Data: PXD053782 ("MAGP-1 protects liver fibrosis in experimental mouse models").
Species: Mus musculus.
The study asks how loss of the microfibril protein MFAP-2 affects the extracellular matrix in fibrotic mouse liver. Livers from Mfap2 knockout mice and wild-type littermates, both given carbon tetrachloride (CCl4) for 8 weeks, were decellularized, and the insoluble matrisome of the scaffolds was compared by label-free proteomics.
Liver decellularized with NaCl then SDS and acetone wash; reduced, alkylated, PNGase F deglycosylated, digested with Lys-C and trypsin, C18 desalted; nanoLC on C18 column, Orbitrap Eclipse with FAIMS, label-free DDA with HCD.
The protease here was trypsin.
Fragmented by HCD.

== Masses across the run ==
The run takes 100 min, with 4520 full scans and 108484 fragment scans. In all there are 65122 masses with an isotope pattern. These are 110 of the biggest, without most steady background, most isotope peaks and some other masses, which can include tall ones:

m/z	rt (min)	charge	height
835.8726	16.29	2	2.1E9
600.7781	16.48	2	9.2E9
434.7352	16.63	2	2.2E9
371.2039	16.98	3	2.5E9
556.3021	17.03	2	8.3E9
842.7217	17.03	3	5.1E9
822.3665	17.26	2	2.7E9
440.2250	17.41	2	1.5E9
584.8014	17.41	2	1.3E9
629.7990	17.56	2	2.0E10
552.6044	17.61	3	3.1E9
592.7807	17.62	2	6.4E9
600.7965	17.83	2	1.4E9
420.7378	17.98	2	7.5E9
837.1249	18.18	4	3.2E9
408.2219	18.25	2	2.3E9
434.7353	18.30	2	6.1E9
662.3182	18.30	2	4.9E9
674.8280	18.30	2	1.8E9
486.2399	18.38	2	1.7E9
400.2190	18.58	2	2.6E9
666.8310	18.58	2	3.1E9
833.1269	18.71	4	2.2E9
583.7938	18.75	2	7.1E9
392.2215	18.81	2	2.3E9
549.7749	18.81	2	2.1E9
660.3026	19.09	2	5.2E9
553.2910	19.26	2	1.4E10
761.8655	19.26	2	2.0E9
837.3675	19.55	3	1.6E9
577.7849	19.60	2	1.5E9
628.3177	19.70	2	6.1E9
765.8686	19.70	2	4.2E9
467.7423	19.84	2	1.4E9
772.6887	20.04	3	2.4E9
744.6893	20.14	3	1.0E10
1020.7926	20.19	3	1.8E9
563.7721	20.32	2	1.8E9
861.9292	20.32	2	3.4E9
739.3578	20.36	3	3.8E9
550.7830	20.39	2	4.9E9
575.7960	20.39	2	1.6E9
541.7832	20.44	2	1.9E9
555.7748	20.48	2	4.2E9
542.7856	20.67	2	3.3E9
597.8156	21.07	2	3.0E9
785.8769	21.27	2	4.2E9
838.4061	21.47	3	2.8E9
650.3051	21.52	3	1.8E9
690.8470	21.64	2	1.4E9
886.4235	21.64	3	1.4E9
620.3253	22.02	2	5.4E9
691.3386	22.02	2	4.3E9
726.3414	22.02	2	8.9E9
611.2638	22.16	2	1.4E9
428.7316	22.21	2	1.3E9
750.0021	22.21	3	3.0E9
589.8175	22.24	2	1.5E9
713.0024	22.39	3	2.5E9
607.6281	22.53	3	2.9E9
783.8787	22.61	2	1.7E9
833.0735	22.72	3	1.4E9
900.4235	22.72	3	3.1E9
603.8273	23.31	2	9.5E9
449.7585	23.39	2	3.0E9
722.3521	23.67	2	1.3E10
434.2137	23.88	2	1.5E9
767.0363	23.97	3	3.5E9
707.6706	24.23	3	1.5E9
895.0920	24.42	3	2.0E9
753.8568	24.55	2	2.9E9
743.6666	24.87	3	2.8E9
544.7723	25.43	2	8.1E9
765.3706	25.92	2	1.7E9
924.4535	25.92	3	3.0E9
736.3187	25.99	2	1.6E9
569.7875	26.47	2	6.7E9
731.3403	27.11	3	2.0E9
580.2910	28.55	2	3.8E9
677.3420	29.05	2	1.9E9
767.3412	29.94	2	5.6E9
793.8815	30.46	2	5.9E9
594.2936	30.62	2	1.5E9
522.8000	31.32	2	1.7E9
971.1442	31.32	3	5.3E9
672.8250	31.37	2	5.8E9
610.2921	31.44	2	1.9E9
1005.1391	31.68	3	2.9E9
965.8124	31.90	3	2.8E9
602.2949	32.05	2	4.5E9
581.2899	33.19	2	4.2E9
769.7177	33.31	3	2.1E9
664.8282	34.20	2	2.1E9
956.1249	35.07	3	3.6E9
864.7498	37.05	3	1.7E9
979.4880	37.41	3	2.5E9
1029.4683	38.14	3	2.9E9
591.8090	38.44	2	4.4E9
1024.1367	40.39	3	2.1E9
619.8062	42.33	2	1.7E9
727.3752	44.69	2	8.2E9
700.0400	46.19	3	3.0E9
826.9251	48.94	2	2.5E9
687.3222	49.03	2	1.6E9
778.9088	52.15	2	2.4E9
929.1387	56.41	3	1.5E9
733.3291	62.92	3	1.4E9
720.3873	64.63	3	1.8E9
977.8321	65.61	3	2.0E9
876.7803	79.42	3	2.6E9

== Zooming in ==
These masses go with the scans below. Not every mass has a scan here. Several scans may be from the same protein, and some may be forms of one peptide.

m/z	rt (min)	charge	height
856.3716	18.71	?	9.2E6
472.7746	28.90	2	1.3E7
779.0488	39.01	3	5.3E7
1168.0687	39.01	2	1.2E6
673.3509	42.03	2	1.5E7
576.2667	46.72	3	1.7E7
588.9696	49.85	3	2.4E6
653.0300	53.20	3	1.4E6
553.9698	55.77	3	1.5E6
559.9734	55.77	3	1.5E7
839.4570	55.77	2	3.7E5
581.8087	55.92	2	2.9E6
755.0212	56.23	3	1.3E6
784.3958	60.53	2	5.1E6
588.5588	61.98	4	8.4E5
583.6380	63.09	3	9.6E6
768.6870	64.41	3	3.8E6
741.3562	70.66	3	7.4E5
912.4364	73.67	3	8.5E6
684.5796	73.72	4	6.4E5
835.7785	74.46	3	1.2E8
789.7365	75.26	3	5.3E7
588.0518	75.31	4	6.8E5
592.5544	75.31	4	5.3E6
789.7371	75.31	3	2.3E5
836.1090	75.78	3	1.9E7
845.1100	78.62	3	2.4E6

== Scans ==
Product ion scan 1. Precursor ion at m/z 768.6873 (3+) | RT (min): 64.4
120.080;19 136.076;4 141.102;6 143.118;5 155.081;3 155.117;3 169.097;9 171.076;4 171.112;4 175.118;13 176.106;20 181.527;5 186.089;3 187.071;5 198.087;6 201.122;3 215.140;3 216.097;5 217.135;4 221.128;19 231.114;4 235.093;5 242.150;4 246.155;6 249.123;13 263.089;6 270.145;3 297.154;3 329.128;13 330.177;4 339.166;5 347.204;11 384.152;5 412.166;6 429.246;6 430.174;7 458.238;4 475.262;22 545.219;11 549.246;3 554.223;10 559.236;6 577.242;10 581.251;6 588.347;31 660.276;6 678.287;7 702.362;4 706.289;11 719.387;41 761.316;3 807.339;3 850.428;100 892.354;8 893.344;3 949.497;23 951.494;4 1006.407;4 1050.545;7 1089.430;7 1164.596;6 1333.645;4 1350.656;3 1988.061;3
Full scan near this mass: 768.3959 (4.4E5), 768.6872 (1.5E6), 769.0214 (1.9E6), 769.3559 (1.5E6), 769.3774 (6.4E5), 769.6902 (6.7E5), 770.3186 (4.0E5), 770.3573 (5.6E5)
Proposed peptide: FTPAC[+57.0215]TFEGENTVMMLQTAR, confident
Protein: Peroxisomal acyl-coenzyme A oxidase 1 (Acox1, Q9R0H0)
Assignments: {"y1": 175.118, "y2": 246.155, "y3": 347.204, "y4": 475.262, "y5": 588.347, "y6": 719.387, "y7": 850.428, "y8": 949.497, "y9": 1050.545, "y10": 1164.596, "y12": 1350.656, "b2": 249.123, "b5": 577.242, "b6": 678.287, "y3-NH3": 330.177, "y4-NH3": 458.238, "y6-NH3": 702.362, "b2-H2O": 231.114, "b5-H2O": 559.236, "b6-H2O": 660.276, "b7-H2O": 807.339, "a2": 221.128, "a5": 549.246, "int. PA-CO": 141.102, "int. PA": 169.097, "int. EG": 187.071, "int. NT-H2O": 198.087, "int. TV": 201.122, "int. NT": 216.097, "int. MM-CO": 235.093, "int. LQ": 242.150, "int. MM": 263.089, "int. TPA": 270.145, "int. PAC[+57.0215]": 329.128, "int. TPAC[+57.0215]": 430.174, "int. PAC[+57.0215]TFE": 706.289, "immonium F": 120.080}

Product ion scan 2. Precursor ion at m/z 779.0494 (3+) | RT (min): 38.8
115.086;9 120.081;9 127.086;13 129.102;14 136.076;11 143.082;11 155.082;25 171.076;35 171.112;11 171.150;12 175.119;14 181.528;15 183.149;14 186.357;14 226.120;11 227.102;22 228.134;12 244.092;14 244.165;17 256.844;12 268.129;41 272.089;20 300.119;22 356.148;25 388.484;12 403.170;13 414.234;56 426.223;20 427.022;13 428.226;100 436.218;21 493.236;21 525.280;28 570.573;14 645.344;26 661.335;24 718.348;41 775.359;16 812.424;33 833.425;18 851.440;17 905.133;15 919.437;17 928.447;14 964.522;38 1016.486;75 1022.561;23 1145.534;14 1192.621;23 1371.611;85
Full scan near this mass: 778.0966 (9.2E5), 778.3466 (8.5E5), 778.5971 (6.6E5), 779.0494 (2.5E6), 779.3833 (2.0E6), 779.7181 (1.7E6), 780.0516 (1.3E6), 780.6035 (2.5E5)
Proposed peptide: RVGDPPQTLPEEPMEVQGAER, probable
Protein: Large proline-rich protein BAG6 (Bag6, Q9Z1R2)
Assignments: {"y1": 175.119, "y8": 919.437, "y9": 1016.486, "y10": 1145.534, "y12": 1371.611, "b4": 428.226, "b5": 525.280, "b8": 851.440, "b8^2+": 426.223, "b9": 964.522, "b2-NH3^2+": 120.081, "b8-H2O": 833.425, "int. PEE": 356.148}

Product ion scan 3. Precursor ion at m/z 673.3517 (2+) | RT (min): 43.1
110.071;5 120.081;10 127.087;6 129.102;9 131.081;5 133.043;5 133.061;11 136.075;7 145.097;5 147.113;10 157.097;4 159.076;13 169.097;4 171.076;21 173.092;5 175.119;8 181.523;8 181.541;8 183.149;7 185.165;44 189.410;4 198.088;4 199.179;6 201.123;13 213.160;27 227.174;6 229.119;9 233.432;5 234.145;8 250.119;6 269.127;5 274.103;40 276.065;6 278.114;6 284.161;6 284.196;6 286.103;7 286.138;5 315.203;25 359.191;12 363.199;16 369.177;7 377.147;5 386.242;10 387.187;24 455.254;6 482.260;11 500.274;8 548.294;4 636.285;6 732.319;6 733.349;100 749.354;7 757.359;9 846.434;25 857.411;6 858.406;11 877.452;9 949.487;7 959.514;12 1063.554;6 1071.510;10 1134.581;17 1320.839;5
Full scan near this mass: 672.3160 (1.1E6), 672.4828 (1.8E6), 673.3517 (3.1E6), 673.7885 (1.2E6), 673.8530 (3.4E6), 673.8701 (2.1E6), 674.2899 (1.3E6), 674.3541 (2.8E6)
Proposed peptide: SADLLLPSADTSR, confident
Protein: Ankyrin repeat and SAM domain-containing protein 1A (Anks1a, P59672)
Assignments: {"y1": 175.119, "y3": 363.199, "y7": 733.349, "y8": 846.434, "y9": 959.514, "b2": 159.076, "b3": 274.103, "b4": 387.187, "b5": 500.274, "b4-H2O": 369.177, "b5-H2O": 482.260, "a2": 131.081, "a4": 359.191}

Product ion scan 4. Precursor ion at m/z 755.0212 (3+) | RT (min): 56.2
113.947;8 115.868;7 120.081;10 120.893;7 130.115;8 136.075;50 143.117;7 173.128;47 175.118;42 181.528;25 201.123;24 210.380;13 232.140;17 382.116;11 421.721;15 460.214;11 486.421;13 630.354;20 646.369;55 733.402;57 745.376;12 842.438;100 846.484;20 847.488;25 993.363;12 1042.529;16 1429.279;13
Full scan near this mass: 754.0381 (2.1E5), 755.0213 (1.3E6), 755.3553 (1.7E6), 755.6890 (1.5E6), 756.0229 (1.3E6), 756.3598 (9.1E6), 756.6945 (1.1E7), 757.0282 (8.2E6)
Proposed peptide: SLSM[+15.9949]C[+57.0215]GHVGFESLPDQLVDR, probable
Protein: Septin-10 (Septin10, Q8C650)
Assignments: {"y1": 175.118, "y5": 630.354, "y6": 745.376, "y7": 842.438, "y7^2+": 421.721, "b2": 201.123, "a2": 173.128, "immonium F": 120.081}

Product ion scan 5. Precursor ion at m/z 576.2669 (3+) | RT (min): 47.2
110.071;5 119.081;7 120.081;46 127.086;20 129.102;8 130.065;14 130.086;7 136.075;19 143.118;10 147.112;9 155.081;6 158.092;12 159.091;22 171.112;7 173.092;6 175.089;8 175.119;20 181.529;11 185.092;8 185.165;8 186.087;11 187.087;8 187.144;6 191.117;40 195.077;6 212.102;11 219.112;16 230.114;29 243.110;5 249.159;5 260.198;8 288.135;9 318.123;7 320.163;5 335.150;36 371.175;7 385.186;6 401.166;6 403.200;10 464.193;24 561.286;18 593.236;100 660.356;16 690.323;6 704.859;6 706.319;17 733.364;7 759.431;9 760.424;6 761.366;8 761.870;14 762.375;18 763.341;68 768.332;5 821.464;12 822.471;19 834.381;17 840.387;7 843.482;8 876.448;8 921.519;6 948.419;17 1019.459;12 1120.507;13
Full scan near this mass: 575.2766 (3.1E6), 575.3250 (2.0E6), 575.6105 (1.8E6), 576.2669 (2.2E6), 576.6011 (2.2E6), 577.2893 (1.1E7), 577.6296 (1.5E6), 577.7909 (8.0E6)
Proposed peptide: AFTTWTANAGIEEC[+57.0215]R, confident
Protein: Peroxisomal acyl-coenzyme A oxidase 1 (Acox1, Q9R0H0)
Assignments: {"y1": 175.119, "y2": 335.150, "y3": 464.193, "y4": 593.236, "y5": 706.319, "y6": 763.341, "y7": 834.381, "y8": 948.419, "y9": 1019.459, "y10": 1120.507, "b2": 219.112, "b3": 320.163, "y1-NH3": 158.092, "y2-NH3": 318.123, "b4-H2O": 403.200, "b6-H2O": 690.323, "b7-H2O": 761.366, "a2": 191.117, "int. GI-CO": 143.118, "int. TA-H2O": 155.081, "int. GI": 171.112, "int. TA": 173.092, "int. AN": 186.087, "int. NAG": 243.110, "int. TW": 288.135, "immonium F": 120.081, "immonium W": 159.091}

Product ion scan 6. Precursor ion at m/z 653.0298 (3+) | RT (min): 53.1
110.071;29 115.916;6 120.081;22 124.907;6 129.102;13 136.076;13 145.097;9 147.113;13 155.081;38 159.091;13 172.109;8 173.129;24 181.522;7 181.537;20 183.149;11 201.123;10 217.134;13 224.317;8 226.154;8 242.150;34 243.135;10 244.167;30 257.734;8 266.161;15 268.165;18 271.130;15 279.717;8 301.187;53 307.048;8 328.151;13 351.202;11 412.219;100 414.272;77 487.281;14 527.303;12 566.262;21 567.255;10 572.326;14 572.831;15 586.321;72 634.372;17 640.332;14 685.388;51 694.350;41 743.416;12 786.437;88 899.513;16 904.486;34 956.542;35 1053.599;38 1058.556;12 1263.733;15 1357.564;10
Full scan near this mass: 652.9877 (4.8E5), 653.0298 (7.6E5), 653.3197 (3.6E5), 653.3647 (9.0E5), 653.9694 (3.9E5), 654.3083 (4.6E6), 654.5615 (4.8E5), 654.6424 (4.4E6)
Proposed peptide: [+27.9949]-EIGTHKPLPGITVGDIGPK, probable
Protein: Peroxisomal acyl-coenzyme A oxidase 1 (Acox1, Q9R0H0)
Assignments: {"y1": 147.113, "y2": 244.167, "y3": 301.187, "y4": 414.272, "y6": 586.321, "y7": 685.388, "y8": 786.437, "y9": 899.513, "y10": 956.542, "y11": 1053.599, "y11^2+": 527.303, "y13": 1263.733, "b2": 271.130, "b3": 328.151, "b5": 566.262, "b6": 694.350, "b8": 904.486, "b10": 1058.556, "y1-H2O": 129.102, "y2-H2O": 226.154, "a2": 243.135, "int. PG": 155.081, "int. TV-CO": 173.129, "int. TV": 201.123, "int. HK": 266.161, "int. LPG": 268.165, "immonium H": 110.071}

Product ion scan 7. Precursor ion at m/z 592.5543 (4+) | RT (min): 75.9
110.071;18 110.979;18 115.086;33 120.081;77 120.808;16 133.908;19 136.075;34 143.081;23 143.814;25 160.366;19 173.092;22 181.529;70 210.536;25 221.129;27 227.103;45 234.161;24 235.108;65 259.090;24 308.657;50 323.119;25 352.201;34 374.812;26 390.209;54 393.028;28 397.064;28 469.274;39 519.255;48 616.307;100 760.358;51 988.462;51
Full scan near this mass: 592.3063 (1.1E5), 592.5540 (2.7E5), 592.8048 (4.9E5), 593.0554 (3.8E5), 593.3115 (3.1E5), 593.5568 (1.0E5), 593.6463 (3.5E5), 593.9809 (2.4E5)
Proposed peptide: AAATFNPELITHILDGSPENTR, probable
Protein: Peroxisomal acyl-coenzyme A oxidase 1 (Acox1, Q9R0H0)
Assignments: {"y3": 390.209, "y4": 519.255, "y5": 616.307, "y5^2+": 308.657, "y7": 760.358, "y9": 988.462, "b2": 143.081, "a2": 115.086, "int. AT": 173.092, "int. PE": 227.103, "immonium H": 110.071, "immonium F": 120.081}

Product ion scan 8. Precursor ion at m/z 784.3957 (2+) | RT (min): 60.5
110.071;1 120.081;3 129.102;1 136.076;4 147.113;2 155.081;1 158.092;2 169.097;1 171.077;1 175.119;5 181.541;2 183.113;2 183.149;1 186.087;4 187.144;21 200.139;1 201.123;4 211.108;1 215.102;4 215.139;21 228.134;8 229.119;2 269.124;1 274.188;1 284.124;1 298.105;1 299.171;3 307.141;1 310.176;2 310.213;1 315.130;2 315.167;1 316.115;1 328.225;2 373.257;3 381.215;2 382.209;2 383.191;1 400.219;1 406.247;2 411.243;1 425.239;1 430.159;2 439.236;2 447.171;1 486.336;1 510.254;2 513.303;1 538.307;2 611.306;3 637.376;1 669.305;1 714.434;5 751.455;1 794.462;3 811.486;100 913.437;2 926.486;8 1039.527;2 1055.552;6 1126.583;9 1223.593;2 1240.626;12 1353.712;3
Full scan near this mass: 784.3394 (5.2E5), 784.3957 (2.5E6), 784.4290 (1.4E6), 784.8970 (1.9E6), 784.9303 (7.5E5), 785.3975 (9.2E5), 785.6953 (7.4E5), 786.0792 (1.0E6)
Proposed peptide: VDINSLDSLTEAYK, confident
Protein: Peroxisomal acyl-coenzyme A oxidase 1 (Acox1, Q9R0H0)
Assignments: {"y1": 147.113, "y2": 310.176, "y3": 381.215, "y4": 510.254, "y5": 611.306, "y9": 1039.527, "y10": 1126.583, "y11": 1240.626, "y12": 1353.712, "b2": 215.102, "y1-H2O": 129.102, "y11-NH3": 1223.593, "immonium Y": 136.076}

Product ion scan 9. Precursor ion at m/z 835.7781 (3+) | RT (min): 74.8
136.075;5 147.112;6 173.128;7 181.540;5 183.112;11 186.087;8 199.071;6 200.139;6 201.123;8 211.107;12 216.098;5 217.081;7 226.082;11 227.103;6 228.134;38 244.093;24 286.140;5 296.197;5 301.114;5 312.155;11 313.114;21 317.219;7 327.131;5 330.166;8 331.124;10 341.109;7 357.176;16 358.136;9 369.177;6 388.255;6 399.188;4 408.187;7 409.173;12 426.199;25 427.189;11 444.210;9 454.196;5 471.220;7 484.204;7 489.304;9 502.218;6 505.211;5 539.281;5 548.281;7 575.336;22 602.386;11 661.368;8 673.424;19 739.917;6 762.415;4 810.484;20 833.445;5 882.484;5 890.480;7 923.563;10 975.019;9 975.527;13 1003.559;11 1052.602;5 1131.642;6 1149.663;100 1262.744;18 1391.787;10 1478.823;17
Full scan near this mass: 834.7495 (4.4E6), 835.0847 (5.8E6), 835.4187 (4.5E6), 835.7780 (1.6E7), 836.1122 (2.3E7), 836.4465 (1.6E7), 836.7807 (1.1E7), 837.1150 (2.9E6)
Proposed peptide: INESIGQGDLSELPELHALTAGLK, confident
Protein: Peroxisomal acyl-coenzyme A oxidase 1 (Acox1, Q9R0H0)
Assignments: {"y1": 147.112, "y3": 317.219, "y4": 388.255, "y5": 489.304, "y6": 602.386, "y7": 673.424, "y8": 810.484, "y9": 923.563, "y10": 1052.602, "y11": 1149.663, "y11^2+": 575.336, "y12": 1262.744, "y13": 1391.787, "y14": 1478.823, "y14^2+": 739.917, "y17^2+": 882.484, "y19^2+": 975.019, "b2": 228.134, "b3": 357.176, "b4": 444.210, "y11-H2O": 1131.642, "b2-NH3": 211.107, "b4-H2O": 426.199, "b5-H2O": 539.281, "a2": 200.139, "int. SI-CO": 173.128, "int. SI-H2O": 183.112, "int. GQ": 186.087, "int. ES-H2O": 199.071, "int. SI": 201.123, "int. NE-CO": 216.098, "int. ES": 217.081, "int. NE-H2O": 226.082, "int. PE": 227.103, "int. NE": 244.093, "int. GDL": 286.140, "int. QGD": 301.114, "int. ESI-H2O": 312.155, "int. NES-H2O": 313.114, "int. ESI": 330.166, "int. NES": 331.124, "int. GQGD": 358.136, "int. PELHA": 548.281, "int. PELHAL": 661.368, "y19^2+ isotope": 975.527}

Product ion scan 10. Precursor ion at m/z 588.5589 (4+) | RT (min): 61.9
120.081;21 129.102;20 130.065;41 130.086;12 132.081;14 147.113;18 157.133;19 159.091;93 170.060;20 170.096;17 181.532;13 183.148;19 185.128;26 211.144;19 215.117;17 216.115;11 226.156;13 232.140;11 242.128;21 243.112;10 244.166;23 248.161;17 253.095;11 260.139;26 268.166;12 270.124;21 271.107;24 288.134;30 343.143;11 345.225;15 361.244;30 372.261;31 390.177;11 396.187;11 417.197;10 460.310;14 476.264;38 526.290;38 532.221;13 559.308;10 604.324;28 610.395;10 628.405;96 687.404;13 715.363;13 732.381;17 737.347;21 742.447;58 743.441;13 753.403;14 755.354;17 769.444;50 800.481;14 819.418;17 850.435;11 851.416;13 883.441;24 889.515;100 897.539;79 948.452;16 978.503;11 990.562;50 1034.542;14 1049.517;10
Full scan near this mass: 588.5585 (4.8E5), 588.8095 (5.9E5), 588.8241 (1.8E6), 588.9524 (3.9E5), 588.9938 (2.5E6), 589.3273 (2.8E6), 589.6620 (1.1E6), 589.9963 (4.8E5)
Proposed peptide: IAEITHLQQQLQESQQMLGR, probable
Protein: Intersectin-1 (Itsn1, Q9Z0R4)
Assignments: {"y2": 232.140, "y3": 345.225, "y4": 476.264, "y5": 604.324, "y6": 732.381, "y7": 819.418, "y8": 948.452, "b2": 185.128, "b9": 1034.542, "y2-NH3": 215.117, "y6-NH3": 715.363, "a2": 157.133}

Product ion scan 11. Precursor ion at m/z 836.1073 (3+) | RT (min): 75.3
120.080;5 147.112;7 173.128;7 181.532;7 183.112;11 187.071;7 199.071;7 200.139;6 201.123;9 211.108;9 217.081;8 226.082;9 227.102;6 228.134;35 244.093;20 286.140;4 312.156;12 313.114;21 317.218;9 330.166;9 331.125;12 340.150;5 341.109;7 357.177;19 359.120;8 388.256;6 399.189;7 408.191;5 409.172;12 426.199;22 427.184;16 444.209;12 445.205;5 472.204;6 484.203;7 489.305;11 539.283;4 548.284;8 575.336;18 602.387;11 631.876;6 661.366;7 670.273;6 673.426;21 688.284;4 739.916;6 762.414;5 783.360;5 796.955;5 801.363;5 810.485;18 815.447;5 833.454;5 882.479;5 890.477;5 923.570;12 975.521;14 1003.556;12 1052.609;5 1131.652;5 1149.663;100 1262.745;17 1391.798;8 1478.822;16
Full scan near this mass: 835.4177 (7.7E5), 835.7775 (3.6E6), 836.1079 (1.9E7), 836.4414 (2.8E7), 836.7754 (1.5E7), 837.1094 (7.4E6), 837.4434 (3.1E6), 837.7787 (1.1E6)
Compared with scan 9, this peptide measures about 0.99 Da heavier. The peaks in common include scan 9's y10, y11, y11^2+, y12, y13, y14, y14^2+ and y17^2+. Shifted by that mass, divided by the ion's charge: scan 9's y19^2+ to 975.521.
Proposed peptide: INESIGQ[+0.9840]GDLSELPELHALTAGLK, probable
Protein: Peroxisomal acyl-coenzyme A oxidase 1 (Acox1, Q9R0H0)
Assignments: {"y1": 147.112, "y3": 317.218, "y4": 388.256, "y5": 489.305, "y6": 602.387, "y7": 673.426, "y8": 810.485, "y9": 923.570, "y10": 1052.609, "y11": 1149.663, "y11^2+": 575.336, "y12": 1262.745, "y12^2+": 631.876, "y13": 1391.798, "y14": 1478.822, "y14^2+": 739.916, "y17^2+": 882.479, "y19^2+": 975.521, "b2": 228.134, "b3": 357.177, "b4": 444.209, "y11-H2O": 1131.652, "b2-NH3": 211.108, "b3-NH3": 340.150, "b4-H2O": 426.199, "b4-NH3": 427.184, "b5-H2O": 539.283, "b8-NH3": 783.360, "a2": 200.139, "int. SI-CO": 173.128, "int. SI-H2O": 183.112, "int. GQ[+0.9840]": 187.071, "int. ES-H2O": 199.071, "int. SI": 201.123, "int. ES": 217.081, "int. NE-H2O": 226.082, "int. PE": 227.102, "int. NE": 244.093, "int. GDL": 286.140, "int. ESI-H2O": 312.156, "int. NES-H2O": 313.114, "int. ESI": 330.166, "int. NES": 331.125, "int. GQ[+0.9840]GD": 359.120, "int. PELHA": 548.284, "int. PELHAL": 661.366}

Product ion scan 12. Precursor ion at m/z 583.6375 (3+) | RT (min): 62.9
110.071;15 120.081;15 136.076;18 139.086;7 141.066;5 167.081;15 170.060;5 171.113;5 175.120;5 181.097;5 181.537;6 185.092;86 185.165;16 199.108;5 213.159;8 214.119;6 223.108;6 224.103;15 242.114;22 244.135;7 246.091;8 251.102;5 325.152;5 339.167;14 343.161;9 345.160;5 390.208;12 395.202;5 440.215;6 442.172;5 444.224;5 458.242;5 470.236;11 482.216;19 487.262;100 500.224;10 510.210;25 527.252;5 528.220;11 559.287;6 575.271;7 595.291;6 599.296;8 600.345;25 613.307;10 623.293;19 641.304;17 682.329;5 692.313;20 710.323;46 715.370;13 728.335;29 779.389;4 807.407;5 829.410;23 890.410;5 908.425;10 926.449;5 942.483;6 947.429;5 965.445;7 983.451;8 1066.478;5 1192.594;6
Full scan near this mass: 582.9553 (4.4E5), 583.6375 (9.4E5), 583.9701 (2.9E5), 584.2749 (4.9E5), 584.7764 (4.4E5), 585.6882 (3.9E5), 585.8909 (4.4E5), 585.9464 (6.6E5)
Proposed peptide: LVGGMVSYLNDLPSQR, confident
Protein: Peroxisomal acyl-coenzyme A oxidase 1 (Acox1, Q9R0H0)
Assignments: {"y1": 175.120, "y3": 390.208, "y4": 487.262, "y4^2+": 244.135, "y5": 600.345, "y6": 715.370, "y7": 829.410, "y10": 1192.594, "b2": 213.159, "b5": 458.242, "b8": 807.407, "y4-NH3": 470.236, "a2": 185.165, "int. VGG": 214.119, "int. GGM": 246.091, "int. LND": 343.161, "int. VGGM": 345.160, "int. NDLP": 440.215, "immonium Y": 136.076}

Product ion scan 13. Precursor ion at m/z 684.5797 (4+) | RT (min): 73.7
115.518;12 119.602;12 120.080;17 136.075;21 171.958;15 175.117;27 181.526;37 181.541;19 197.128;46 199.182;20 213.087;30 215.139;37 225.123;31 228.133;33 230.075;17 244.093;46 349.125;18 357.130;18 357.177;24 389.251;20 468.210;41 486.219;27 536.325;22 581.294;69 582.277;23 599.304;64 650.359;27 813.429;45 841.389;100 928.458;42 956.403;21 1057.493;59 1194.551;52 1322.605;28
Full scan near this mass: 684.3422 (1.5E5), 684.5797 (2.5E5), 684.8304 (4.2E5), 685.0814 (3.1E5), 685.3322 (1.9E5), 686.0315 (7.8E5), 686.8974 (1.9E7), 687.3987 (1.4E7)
Proposed peptide: EIENLILNDPDFQHEDYNFLTR, confident
Protein: Peroxisomal acyl-coenzyme A oxidase 1 (Acox1, Q9R0H0)
Assignments: {"y1": 175.117, "y3": 389.251, "y4": 536.325, "y5": 650.359, "y6": 813.429, "y7": 928.458, "y8": 1057.493, "y9": 1194.551, "y10": 1322.605, "y13^2+": 841.389, "b4": 486.219, "b5": 599.304, "b2-H2O": 225.123, "b4-H2O": 468.210, "b5-H2O": 581.294, "b5-NH3": 582.277, "a2": 215.139, "int. DP": 213.087, "int. NL": 228.133, "int. ND": 230.075, "int. EN": 244.093, "int. IEN": 357.177, "immonium F": 120.080, "immonium Y": 136.075}

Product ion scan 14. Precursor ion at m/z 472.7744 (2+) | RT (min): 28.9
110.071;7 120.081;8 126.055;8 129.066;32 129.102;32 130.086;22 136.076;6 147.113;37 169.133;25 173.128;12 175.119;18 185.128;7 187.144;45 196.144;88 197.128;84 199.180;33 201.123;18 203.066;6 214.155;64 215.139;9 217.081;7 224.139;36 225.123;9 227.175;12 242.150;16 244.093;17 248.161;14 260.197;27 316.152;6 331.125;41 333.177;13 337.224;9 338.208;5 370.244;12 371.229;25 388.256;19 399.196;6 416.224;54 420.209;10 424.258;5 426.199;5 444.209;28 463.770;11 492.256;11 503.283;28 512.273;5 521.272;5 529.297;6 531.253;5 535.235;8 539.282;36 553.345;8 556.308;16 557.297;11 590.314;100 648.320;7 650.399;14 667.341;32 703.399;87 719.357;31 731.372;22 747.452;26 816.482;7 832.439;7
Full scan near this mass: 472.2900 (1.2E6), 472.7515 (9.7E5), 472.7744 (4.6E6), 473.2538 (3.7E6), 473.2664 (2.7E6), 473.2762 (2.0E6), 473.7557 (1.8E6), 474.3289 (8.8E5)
Proposed peptide: QILSDQLK, confident
Protein: Intersectin-1 (Itsn1, Q9Z0R4)
Assignments: {"y1": 147.113, "y2": 260.197, "y3": 388.256, "y4": 503.283, "y5": 590.314, "y6": 703.399, "y7": 816.482, "b2": 242.150, "b5": 557.297, "y1-H2O": 129.102, "y1-NH3": 130.086, "y3-H2O": 370.244, "y3-NH3": 371.229, "b2-H2O": 224.139, "b2-NH3": 225.123, "b3-H2O": 337.224, "b3-NH3": 338.208, "b4-H2O": 424.258, "b5-H2O": 539.282, "b6-H2O": 667.341, "a2": 214.155, "a5": 529.297, "precursor-H2O^2+": 463.770, "int. LS-CO": 173.128, "int. IL-CO": 199.180, "int. LS": 201.123, "int. SD": 203.066, "int. IL": 227.175, "int. DQ": 244.093, "int. LSD": 316.152, "int. SDQ": 331.125, "int. LSDQ": 444.209}

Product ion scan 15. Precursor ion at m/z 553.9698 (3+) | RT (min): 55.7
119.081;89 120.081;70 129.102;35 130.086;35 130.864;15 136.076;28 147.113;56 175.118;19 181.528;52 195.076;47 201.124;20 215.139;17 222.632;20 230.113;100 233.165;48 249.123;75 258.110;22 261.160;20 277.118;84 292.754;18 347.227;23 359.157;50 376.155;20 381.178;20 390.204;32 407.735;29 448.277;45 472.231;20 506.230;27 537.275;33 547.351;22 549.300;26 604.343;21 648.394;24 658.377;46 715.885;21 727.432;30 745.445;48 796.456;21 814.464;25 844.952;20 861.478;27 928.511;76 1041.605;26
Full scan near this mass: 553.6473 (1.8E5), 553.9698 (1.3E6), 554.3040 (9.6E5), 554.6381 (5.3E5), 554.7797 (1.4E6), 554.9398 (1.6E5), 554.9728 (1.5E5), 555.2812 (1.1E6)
Proposed peptide: TQEFILNS[-18.0106]PTVTSIK, probable
Protein: Peroxisomal acyl-coenzyme A oxidase 1 (Acox1, Q9R0H0)
Assignments: {"y1": 147.113, "y3": 347.227, "y4": 448.277, "y5": 547.351, "y6": 648.394, "y7": 745.445, "y8": 814.464, "y8^2+": 407.735, "y9": 928.511, "y10": 1041.605, "y13^2+": 715.885, "b2": 230.113, "b3": 359.157, "b4": 506.230, "y1-H2O": 129.102, "y1-NH3": 130.086, "y7-H2O": 727.432, "y8-H2O": 796.456, "int. TV": 201.124, "int. FI-CO": 233.165, "int. EF-CO": 249.123, "int. QE": 258.110, "int. FI": 261.160, "int. EF": 277.118, "int. EFI": 390.204, "immonium F": 120.081}

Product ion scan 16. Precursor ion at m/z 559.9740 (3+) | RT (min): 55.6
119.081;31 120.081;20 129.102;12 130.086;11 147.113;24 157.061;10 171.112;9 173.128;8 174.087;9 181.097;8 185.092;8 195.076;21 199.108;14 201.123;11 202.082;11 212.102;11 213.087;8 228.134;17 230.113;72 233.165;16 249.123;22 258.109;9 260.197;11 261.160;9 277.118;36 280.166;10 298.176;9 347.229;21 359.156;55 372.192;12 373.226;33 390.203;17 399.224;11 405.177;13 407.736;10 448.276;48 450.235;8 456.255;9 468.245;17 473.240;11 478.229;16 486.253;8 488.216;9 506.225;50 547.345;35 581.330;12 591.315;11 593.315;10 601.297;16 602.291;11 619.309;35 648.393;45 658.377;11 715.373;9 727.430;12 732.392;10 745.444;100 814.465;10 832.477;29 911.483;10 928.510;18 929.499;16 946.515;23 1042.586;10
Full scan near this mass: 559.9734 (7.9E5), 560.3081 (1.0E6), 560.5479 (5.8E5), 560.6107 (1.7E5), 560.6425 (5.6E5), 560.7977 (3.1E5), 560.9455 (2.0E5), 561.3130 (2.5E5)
Against scan 15, the neutral mass is about 18.01 Da heavier. Recurring here: that scan's b3, b4, y1, y3, y4, y5, y6 and y7. Shifted by that mass: scan 15's y8 to 832.477, y9 to 946.515.
Proposed peptide: TQEFILNSPTVTSIK, confident
Protein: Peroxisomal acyl-coenzyme A oxidase 1 (Acox1, Q9R0H0)
Assignments: {"y1": 147.113, "y2": 260.197, "y3": 347.229, "y4": 448.276, "y5": 547.345, "y6": 648.393, "y7": 745.444, "y7^2+": 373.226, "y8": 832.477, "y9": 946.515, "b2": 230.113, "b3": 359.156, "b4": 506.225, "b5": 619.309, "b6": 732.392, "y1-H2O": 129.102, "y1-NH3": 130.086, "y7-H2O": 727.430, "y8-H2O": 814.465, "y8-H2O^2+": 407.736, "y9-H2O": 928.510, "y9-NH3": 929.499, "y10-NH3": 1042.586, "b2-H2O": 212.102, "b2-NH3": 213.087, "b4-H2O": 488.216, "b5-H2O": 601.297, "b6-NH3": 715.373, "a4": 478.229, "a5": 591.315, "int. PT-CO": 171.112, "int. TV-CO": 173.128, "int. NS-CO": 174.087, "int. PT-H2O": 181.097, "int. SP": 185.092, "int. PT": 199.108, "int. TV": 201.123, "int. NS": 202.082, "int. LN": 228.134, "int. FI-CO": 233.165, "int. EF-CO": 249.123, "int. QE": 258.109, "int. FI": 261.160, "int. EF": 277.118, "int. PTV-H2O": 280.166, "int. PTV": 298.176, "int. EFI-H2O": 372.192, "int. EFI": 390.203, "int. PTVT": 399.224, "int. QEF": 405.177, "int. PTVTS": 486.253, "immonium F": 120.081}

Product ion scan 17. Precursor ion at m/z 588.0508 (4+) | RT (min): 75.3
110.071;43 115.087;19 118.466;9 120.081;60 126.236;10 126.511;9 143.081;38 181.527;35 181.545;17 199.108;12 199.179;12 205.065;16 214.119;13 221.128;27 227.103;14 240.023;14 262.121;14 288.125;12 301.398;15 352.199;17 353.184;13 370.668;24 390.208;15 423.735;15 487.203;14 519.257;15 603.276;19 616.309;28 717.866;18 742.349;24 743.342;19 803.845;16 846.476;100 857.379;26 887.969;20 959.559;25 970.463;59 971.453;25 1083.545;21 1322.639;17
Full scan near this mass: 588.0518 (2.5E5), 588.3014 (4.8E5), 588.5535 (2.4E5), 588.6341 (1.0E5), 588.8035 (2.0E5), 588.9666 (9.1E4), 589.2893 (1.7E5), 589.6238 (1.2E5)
Proposed peptide: AAATFNPELITHILDGS[-18.0106]PENTR, unlikely
Protein: Peroxisomal acyl-coenzyme A oxidase 1 (Acox1, Q9R0H0), if the peptide is right
Assignments: {"y3": 390.208, "y4": 519.257, "y5": 616.309, "y7": 742.349, "y8": 857.379, "y9": 970.463, "y10": 1083.545, "y13^2+": 717.866, "b2": 143.081, "b3": 214.119, "a2": 115.087, "int. PE-CO": 199.108, "int. PE": 227.103, "int. FN": 262.121, "int. ITH": 352.199, "immonium H": 110.071, "immonium F": 120.081}

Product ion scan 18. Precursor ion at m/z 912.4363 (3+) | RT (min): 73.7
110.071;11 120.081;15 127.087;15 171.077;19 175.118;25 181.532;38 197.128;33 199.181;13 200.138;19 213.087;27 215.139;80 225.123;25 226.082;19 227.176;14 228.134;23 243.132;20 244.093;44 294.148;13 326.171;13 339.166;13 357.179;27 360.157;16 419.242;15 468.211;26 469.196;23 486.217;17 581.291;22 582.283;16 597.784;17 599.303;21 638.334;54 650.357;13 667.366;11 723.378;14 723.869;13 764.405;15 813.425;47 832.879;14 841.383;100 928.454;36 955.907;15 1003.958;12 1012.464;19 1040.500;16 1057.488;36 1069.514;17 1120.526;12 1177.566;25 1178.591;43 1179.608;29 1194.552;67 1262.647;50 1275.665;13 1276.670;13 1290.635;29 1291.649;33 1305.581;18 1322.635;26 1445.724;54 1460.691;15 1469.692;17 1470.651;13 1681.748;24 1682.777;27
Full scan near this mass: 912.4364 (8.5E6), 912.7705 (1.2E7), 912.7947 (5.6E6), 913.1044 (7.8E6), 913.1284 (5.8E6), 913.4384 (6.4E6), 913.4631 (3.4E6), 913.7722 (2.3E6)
Same neutral mass as scan 13, at another charge and at about the same time. The peaks in common include scan 13's y1, y5, y6, y7, y8, y9, y10 and y13^2+.
Proposed peptide: EIENLILNDPDFQHEDYNFLTR, confident
Protein: Peroxisomal acyl-coenzyme A oxidase 1 (Acox1, Q9R0H0)
Assignments: {"y1": 175.118, "y5": 650.357, "y6": 813.425, "y7": 928.454, "y8": 1057.488, "y9": 1194.552, "y9^2+": 597.784, "y10": 1322.635, "y11": 1469.692, "y13": 1681.748, "y13^2+": 841.383, "y15^2+": 955.907, "y16^2+": 1012.464, "b2": 243.132, "b4": 486.217, "b5": 599.303, "y10-NH3": 1305.581, "y13-NH3^2+": 832.879, "y16-NH3^2+": 1003.958, "b2-H2O": 225.123, "b4-H2O": 468.211, "b4-NH3": 469.196, "b5-H2O": 581.291, "b5-NH3": 582.283, "a2": 215.139, "int. LI-CO": 199.181, "int. NL-CO": 200.138, "int. DP": 213.087, "int. EN-H2O": 226.082, "int. LI": 227.176, "int. NL": 228.134, "int. EN": 244.093, "int. IEN-H2O": 339.166, "int. IEN": 357.179, "int. PDF": 360.157, "immonium H": 110.071, "immonium F": 120.081}

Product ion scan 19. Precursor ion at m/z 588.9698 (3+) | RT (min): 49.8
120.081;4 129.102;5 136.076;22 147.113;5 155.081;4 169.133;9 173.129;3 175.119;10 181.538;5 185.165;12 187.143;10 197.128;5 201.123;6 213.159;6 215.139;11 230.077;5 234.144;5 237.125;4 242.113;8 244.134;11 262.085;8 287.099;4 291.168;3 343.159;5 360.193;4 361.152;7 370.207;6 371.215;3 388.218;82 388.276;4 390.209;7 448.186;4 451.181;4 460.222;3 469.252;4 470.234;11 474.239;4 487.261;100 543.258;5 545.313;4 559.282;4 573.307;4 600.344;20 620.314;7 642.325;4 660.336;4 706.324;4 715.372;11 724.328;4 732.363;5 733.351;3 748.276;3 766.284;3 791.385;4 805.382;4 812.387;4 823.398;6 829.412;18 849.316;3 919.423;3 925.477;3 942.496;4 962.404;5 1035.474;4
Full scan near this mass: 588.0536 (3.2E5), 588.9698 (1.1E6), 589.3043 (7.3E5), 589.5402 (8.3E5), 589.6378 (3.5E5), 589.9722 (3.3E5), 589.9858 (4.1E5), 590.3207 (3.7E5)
Relative to scan 12, the neutral mass is about 16.00 Da heavier. The peaks in common include that scan's b2, y1, y3, y4, y4^2+, y5, y6 and y7. Shifted by that mass: that scan's b5 to 474.239, b8 to 823.398.
Proposed peptide: LVGGM[+15.9949]VSYLNDLPSQR, confident
Protein: Peroxisomal acyl-coenzyme A oxidase 1 (Acox1, Q9R0H0)
Assignments: {"y1": 175.119, "y3": 390.209, "y4": 487.261, "y4^2+": 244.134, "y5": 600.344, "y6": 715.372, "y7": 829.412, "y8": 942.496, "b2": 213.159, "b5": 474.239, "b6": 573.307, "b7": 660.336, "b8": 823.398, "y4-H2O": 469.252, "y4-NH3": 470.234, "y7-NH3": 812.387, "y8-NH3": 925.477, "b7-H2O": 642.325, "b8-H2O": 805.382, "a2": 185.165, "a6": 545.313, "int. ND": 230.077, "int. GGM[+15.9949]": 262.085, "int. LND": 343.159, "int. VGGM[+15.9949]": 361.152, "immonium Y": 136.076}

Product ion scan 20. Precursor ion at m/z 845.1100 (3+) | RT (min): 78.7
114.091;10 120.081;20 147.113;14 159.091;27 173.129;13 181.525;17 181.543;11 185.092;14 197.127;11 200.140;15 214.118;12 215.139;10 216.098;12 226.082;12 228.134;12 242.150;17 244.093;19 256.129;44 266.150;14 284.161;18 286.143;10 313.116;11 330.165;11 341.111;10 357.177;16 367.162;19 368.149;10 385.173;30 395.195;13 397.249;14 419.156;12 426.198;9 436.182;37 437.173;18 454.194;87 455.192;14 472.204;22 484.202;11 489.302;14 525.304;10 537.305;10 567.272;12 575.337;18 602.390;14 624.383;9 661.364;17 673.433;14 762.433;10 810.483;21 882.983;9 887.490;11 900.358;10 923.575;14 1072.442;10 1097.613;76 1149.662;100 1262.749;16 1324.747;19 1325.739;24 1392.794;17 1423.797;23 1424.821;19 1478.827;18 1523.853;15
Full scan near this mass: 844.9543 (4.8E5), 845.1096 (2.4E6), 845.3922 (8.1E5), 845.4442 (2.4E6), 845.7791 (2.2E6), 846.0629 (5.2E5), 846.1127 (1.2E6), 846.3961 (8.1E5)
Compared with scan 9, this peptide measures about 28.00 Da heavier. Recurring here: scan 9's y6, y7, y8, y9, y11, y11^2+, y12 and y14. Shifted by that mass: scan 9's b2 to 256.129, b3 to 385.173, b4 to 472.204.
Proposed peptide: [+27.9949]-INESIGQGDLSELPELHALTAGLK, probable
Protein: Peroxisomal acyl-coenzyme A oxidase 1 (Acox1, Q9R0H0)
Assignments: {"y1": 147.113, "y5": 489.302, "y6": 602.390, "y7": 673.433, "y8": 810.483, "y9": 923.575, "y11": 1149.662, "y11^2+": 575.337, "y12": 1262.749, "y14": 1478.827, "b2": 256.129, "b3": 385.173, "b4": 472.204, "b3-H2O": 367.162, "b3-NH3": 368.149, "b4-H2O": 454.194, "b5-H2O": 567.272, "a1": 114.091, "a2": 228.134, "a3": 357.177, "int. LT-H2O": 197.127, "int. LT": 215.139, "int. NE-CO": 216.098, "int. NE-H2O": 226.082, "int. AGL": 242.150, "int. NE": 244.093, "int. GDL": 286.143, "int. ESI": 330.165, "int. PELHAL": 661.364}

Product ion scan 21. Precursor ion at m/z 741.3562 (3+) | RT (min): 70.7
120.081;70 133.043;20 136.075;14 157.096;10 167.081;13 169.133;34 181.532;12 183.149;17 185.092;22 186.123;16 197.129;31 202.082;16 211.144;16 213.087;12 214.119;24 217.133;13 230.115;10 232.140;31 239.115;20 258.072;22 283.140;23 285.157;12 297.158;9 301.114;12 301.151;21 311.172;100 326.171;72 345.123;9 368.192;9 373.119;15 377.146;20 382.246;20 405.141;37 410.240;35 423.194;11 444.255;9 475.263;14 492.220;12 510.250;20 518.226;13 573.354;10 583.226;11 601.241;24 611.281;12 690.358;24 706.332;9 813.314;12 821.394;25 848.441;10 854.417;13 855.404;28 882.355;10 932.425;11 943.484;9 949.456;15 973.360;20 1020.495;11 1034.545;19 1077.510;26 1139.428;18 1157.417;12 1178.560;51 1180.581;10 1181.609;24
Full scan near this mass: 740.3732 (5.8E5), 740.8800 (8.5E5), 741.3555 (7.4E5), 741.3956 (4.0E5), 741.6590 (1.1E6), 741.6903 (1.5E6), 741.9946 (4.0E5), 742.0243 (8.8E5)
Proposed peptide: [+27.9949]-GGDFLEGNIITGAQMSQVNSR, probable
Protein: Peroxisomal acyl-coenzyme A oxidase 1 (Acox1, Q9R0H0)
Assignments: {"y4": 475.263, "y6": 690.358, "y7": 821.394, "y8": 949.456, "y9": 1020.495, "y10": 1077.510, "y11": 1178.560, "b3": 258.072, "b4": 405.141, "b5": 518.226, "y8-NH3": 932.425, "a4": 377.146, "int. TGA": 230.115, "int. VNS-H2O": 283.140, "int. GNI": 285.157, "int. EGN": 301.114, "int. VNS": 301.151, "immonium F": 120.081}

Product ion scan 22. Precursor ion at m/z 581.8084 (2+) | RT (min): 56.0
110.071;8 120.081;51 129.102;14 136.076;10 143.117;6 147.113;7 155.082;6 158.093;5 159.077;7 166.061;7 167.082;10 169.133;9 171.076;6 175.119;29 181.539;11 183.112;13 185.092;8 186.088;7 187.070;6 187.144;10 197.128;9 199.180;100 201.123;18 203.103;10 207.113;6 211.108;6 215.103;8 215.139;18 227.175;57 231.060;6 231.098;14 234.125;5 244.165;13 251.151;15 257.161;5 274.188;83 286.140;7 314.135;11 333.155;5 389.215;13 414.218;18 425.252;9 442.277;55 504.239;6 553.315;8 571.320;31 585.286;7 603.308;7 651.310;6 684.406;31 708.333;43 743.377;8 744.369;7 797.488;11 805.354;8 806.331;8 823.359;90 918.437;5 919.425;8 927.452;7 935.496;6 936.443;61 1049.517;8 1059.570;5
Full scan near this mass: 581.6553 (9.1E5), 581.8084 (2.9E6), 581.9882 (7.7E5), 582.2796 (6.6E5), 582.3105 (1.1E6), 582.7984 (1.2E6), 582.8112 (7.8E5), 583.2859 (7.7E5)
Proposed peptide: LLLN[+0.9840]GFDDVR, confident
Protein: Ankyrin repeat and SAM domain-containing protein 1A (Anks1a, P59672)
Assignments: {"y1": 175.119, "y2": 274.188, "y3": 389.215, "y4": 504.239, "y5": 651.310, "y6": 708.333, "y7": 823.359, "y8": 936.443, "y9": 1049.517, "b2": 227.175, "y1-NH3": 158.093, "y2-NH3": 257.161, "y7-H2O": 805.354, "y7-NH3": 806.331, "y8-H2O": 918.437, "a2": 199.180, "int. DV": 215.103, "int. DD": 231.060, "int. LN[+0.9840]G": 286.140, "immonium F": 120.081}

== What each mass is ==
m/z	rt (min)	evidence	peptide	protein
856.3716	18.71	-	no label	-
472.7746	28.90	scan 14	QILSDQLK	Itsn1
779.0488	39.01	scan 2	RVGDPPQTLPEEPMEVQGAER	Bag6
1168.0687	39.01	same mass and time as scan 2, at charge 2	RVGDPPQTLPEEPMEVQGAER	Bag6
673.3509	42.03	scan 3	SADLLLPSADTSR	Anks1a
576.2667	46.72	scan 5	AFTTWTANAGIEEC[+57.0215]R	Acox1
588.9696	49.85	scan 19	LVGGM[+15.9949]VSYLNDLPSQR	Acox1
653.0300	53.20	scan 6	[+27.9949]-EIGTHKPLPGITVGDIGPK	Acox1
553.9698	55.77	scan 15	TQEFILNS[-18.0106]PTVTSIK	Acox1
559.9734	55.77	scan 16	TQEFILNSPTVTSIK	Acox1
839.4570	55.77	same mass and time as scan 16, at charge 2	TQEFILNSPTVTSIK	Acox1
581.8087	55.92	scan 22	LLLN[+0.9840]GFDDVR	Anks1a
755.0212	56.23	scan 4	SLSM[+15.9949]C[+57.0215]GHVGFESLPDQLVDR	Septin10
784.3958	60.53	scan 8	VDINSLDSLTEAYK	Acox1
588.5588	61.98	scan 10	IAEITHLQQQLQESQQMLGR	Itsn1
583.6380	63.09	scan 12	LVGGMVSYLNDLPSQR	Acox1
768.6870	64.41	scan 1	FTPAC[+57.0215]TFEGENTVMMLQTAR	Acox1
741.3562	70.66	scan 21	[+27.9949]-GGDFLEGNIITGAQMSQVNSR	Acox1
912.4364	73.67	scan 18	EIENLILNDPDFQHEDYNFLTR	Acox1
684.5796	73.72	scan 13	EIENLILNDPDFQHEDYNFLTR	Acox1
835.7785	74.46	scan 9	INESIGQGDLSELPELHALTAGLK	Acox1
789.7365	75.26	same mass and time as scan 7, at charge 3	AAATFNPELITHILDGSPENTR	Acox1
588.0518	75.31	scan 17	AAATFNPELITHILDGS[-18.0106]PENTR (only a guess)	Acox1, if the peptide is right
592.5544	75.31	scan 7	AAATFNPELITHILDGSPENTR	Acox1
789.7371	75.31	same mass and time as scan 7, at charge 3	AAATFNPELITHILDGSPENTR	Acox1
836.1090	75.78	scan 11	INESIGQ[+0.9840]GDLSELPELHALTAGLK	Acox1
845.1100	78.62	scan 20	[+27.9949]-INESIGQGDLSELPELHALTAGLK	Acox1

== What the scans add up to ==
- Scans 1, 5, 6, 7, 8, 9, 11, 12, 13, 15, 16, 18, 19, 20 and 21: 10 peptides of Peroxisomal acyl-coenzyme A oxidase 1 (Acox1, Q9R0H0). These scans cover residues 10-31, 35-56, 160-174, 211-229, 355-393, 414-433, 447-462, 475-488 and 571-591 of its 661 residues. Scan 17 may belong here too.
- Scans 3 and 22: 2 peptides of Ankyrin repeat and SAM domain-containing protein 1A (Anks1a, P59672). These scans cover residues 733-742 and 886-898 of its 1150 residues.
- Scans 10 and 14: 2 peptides of Intersectin-1 (Itsn1, Q9Z0R4). These scans cover residues 520-539 and 545-552 of its 1714 residues.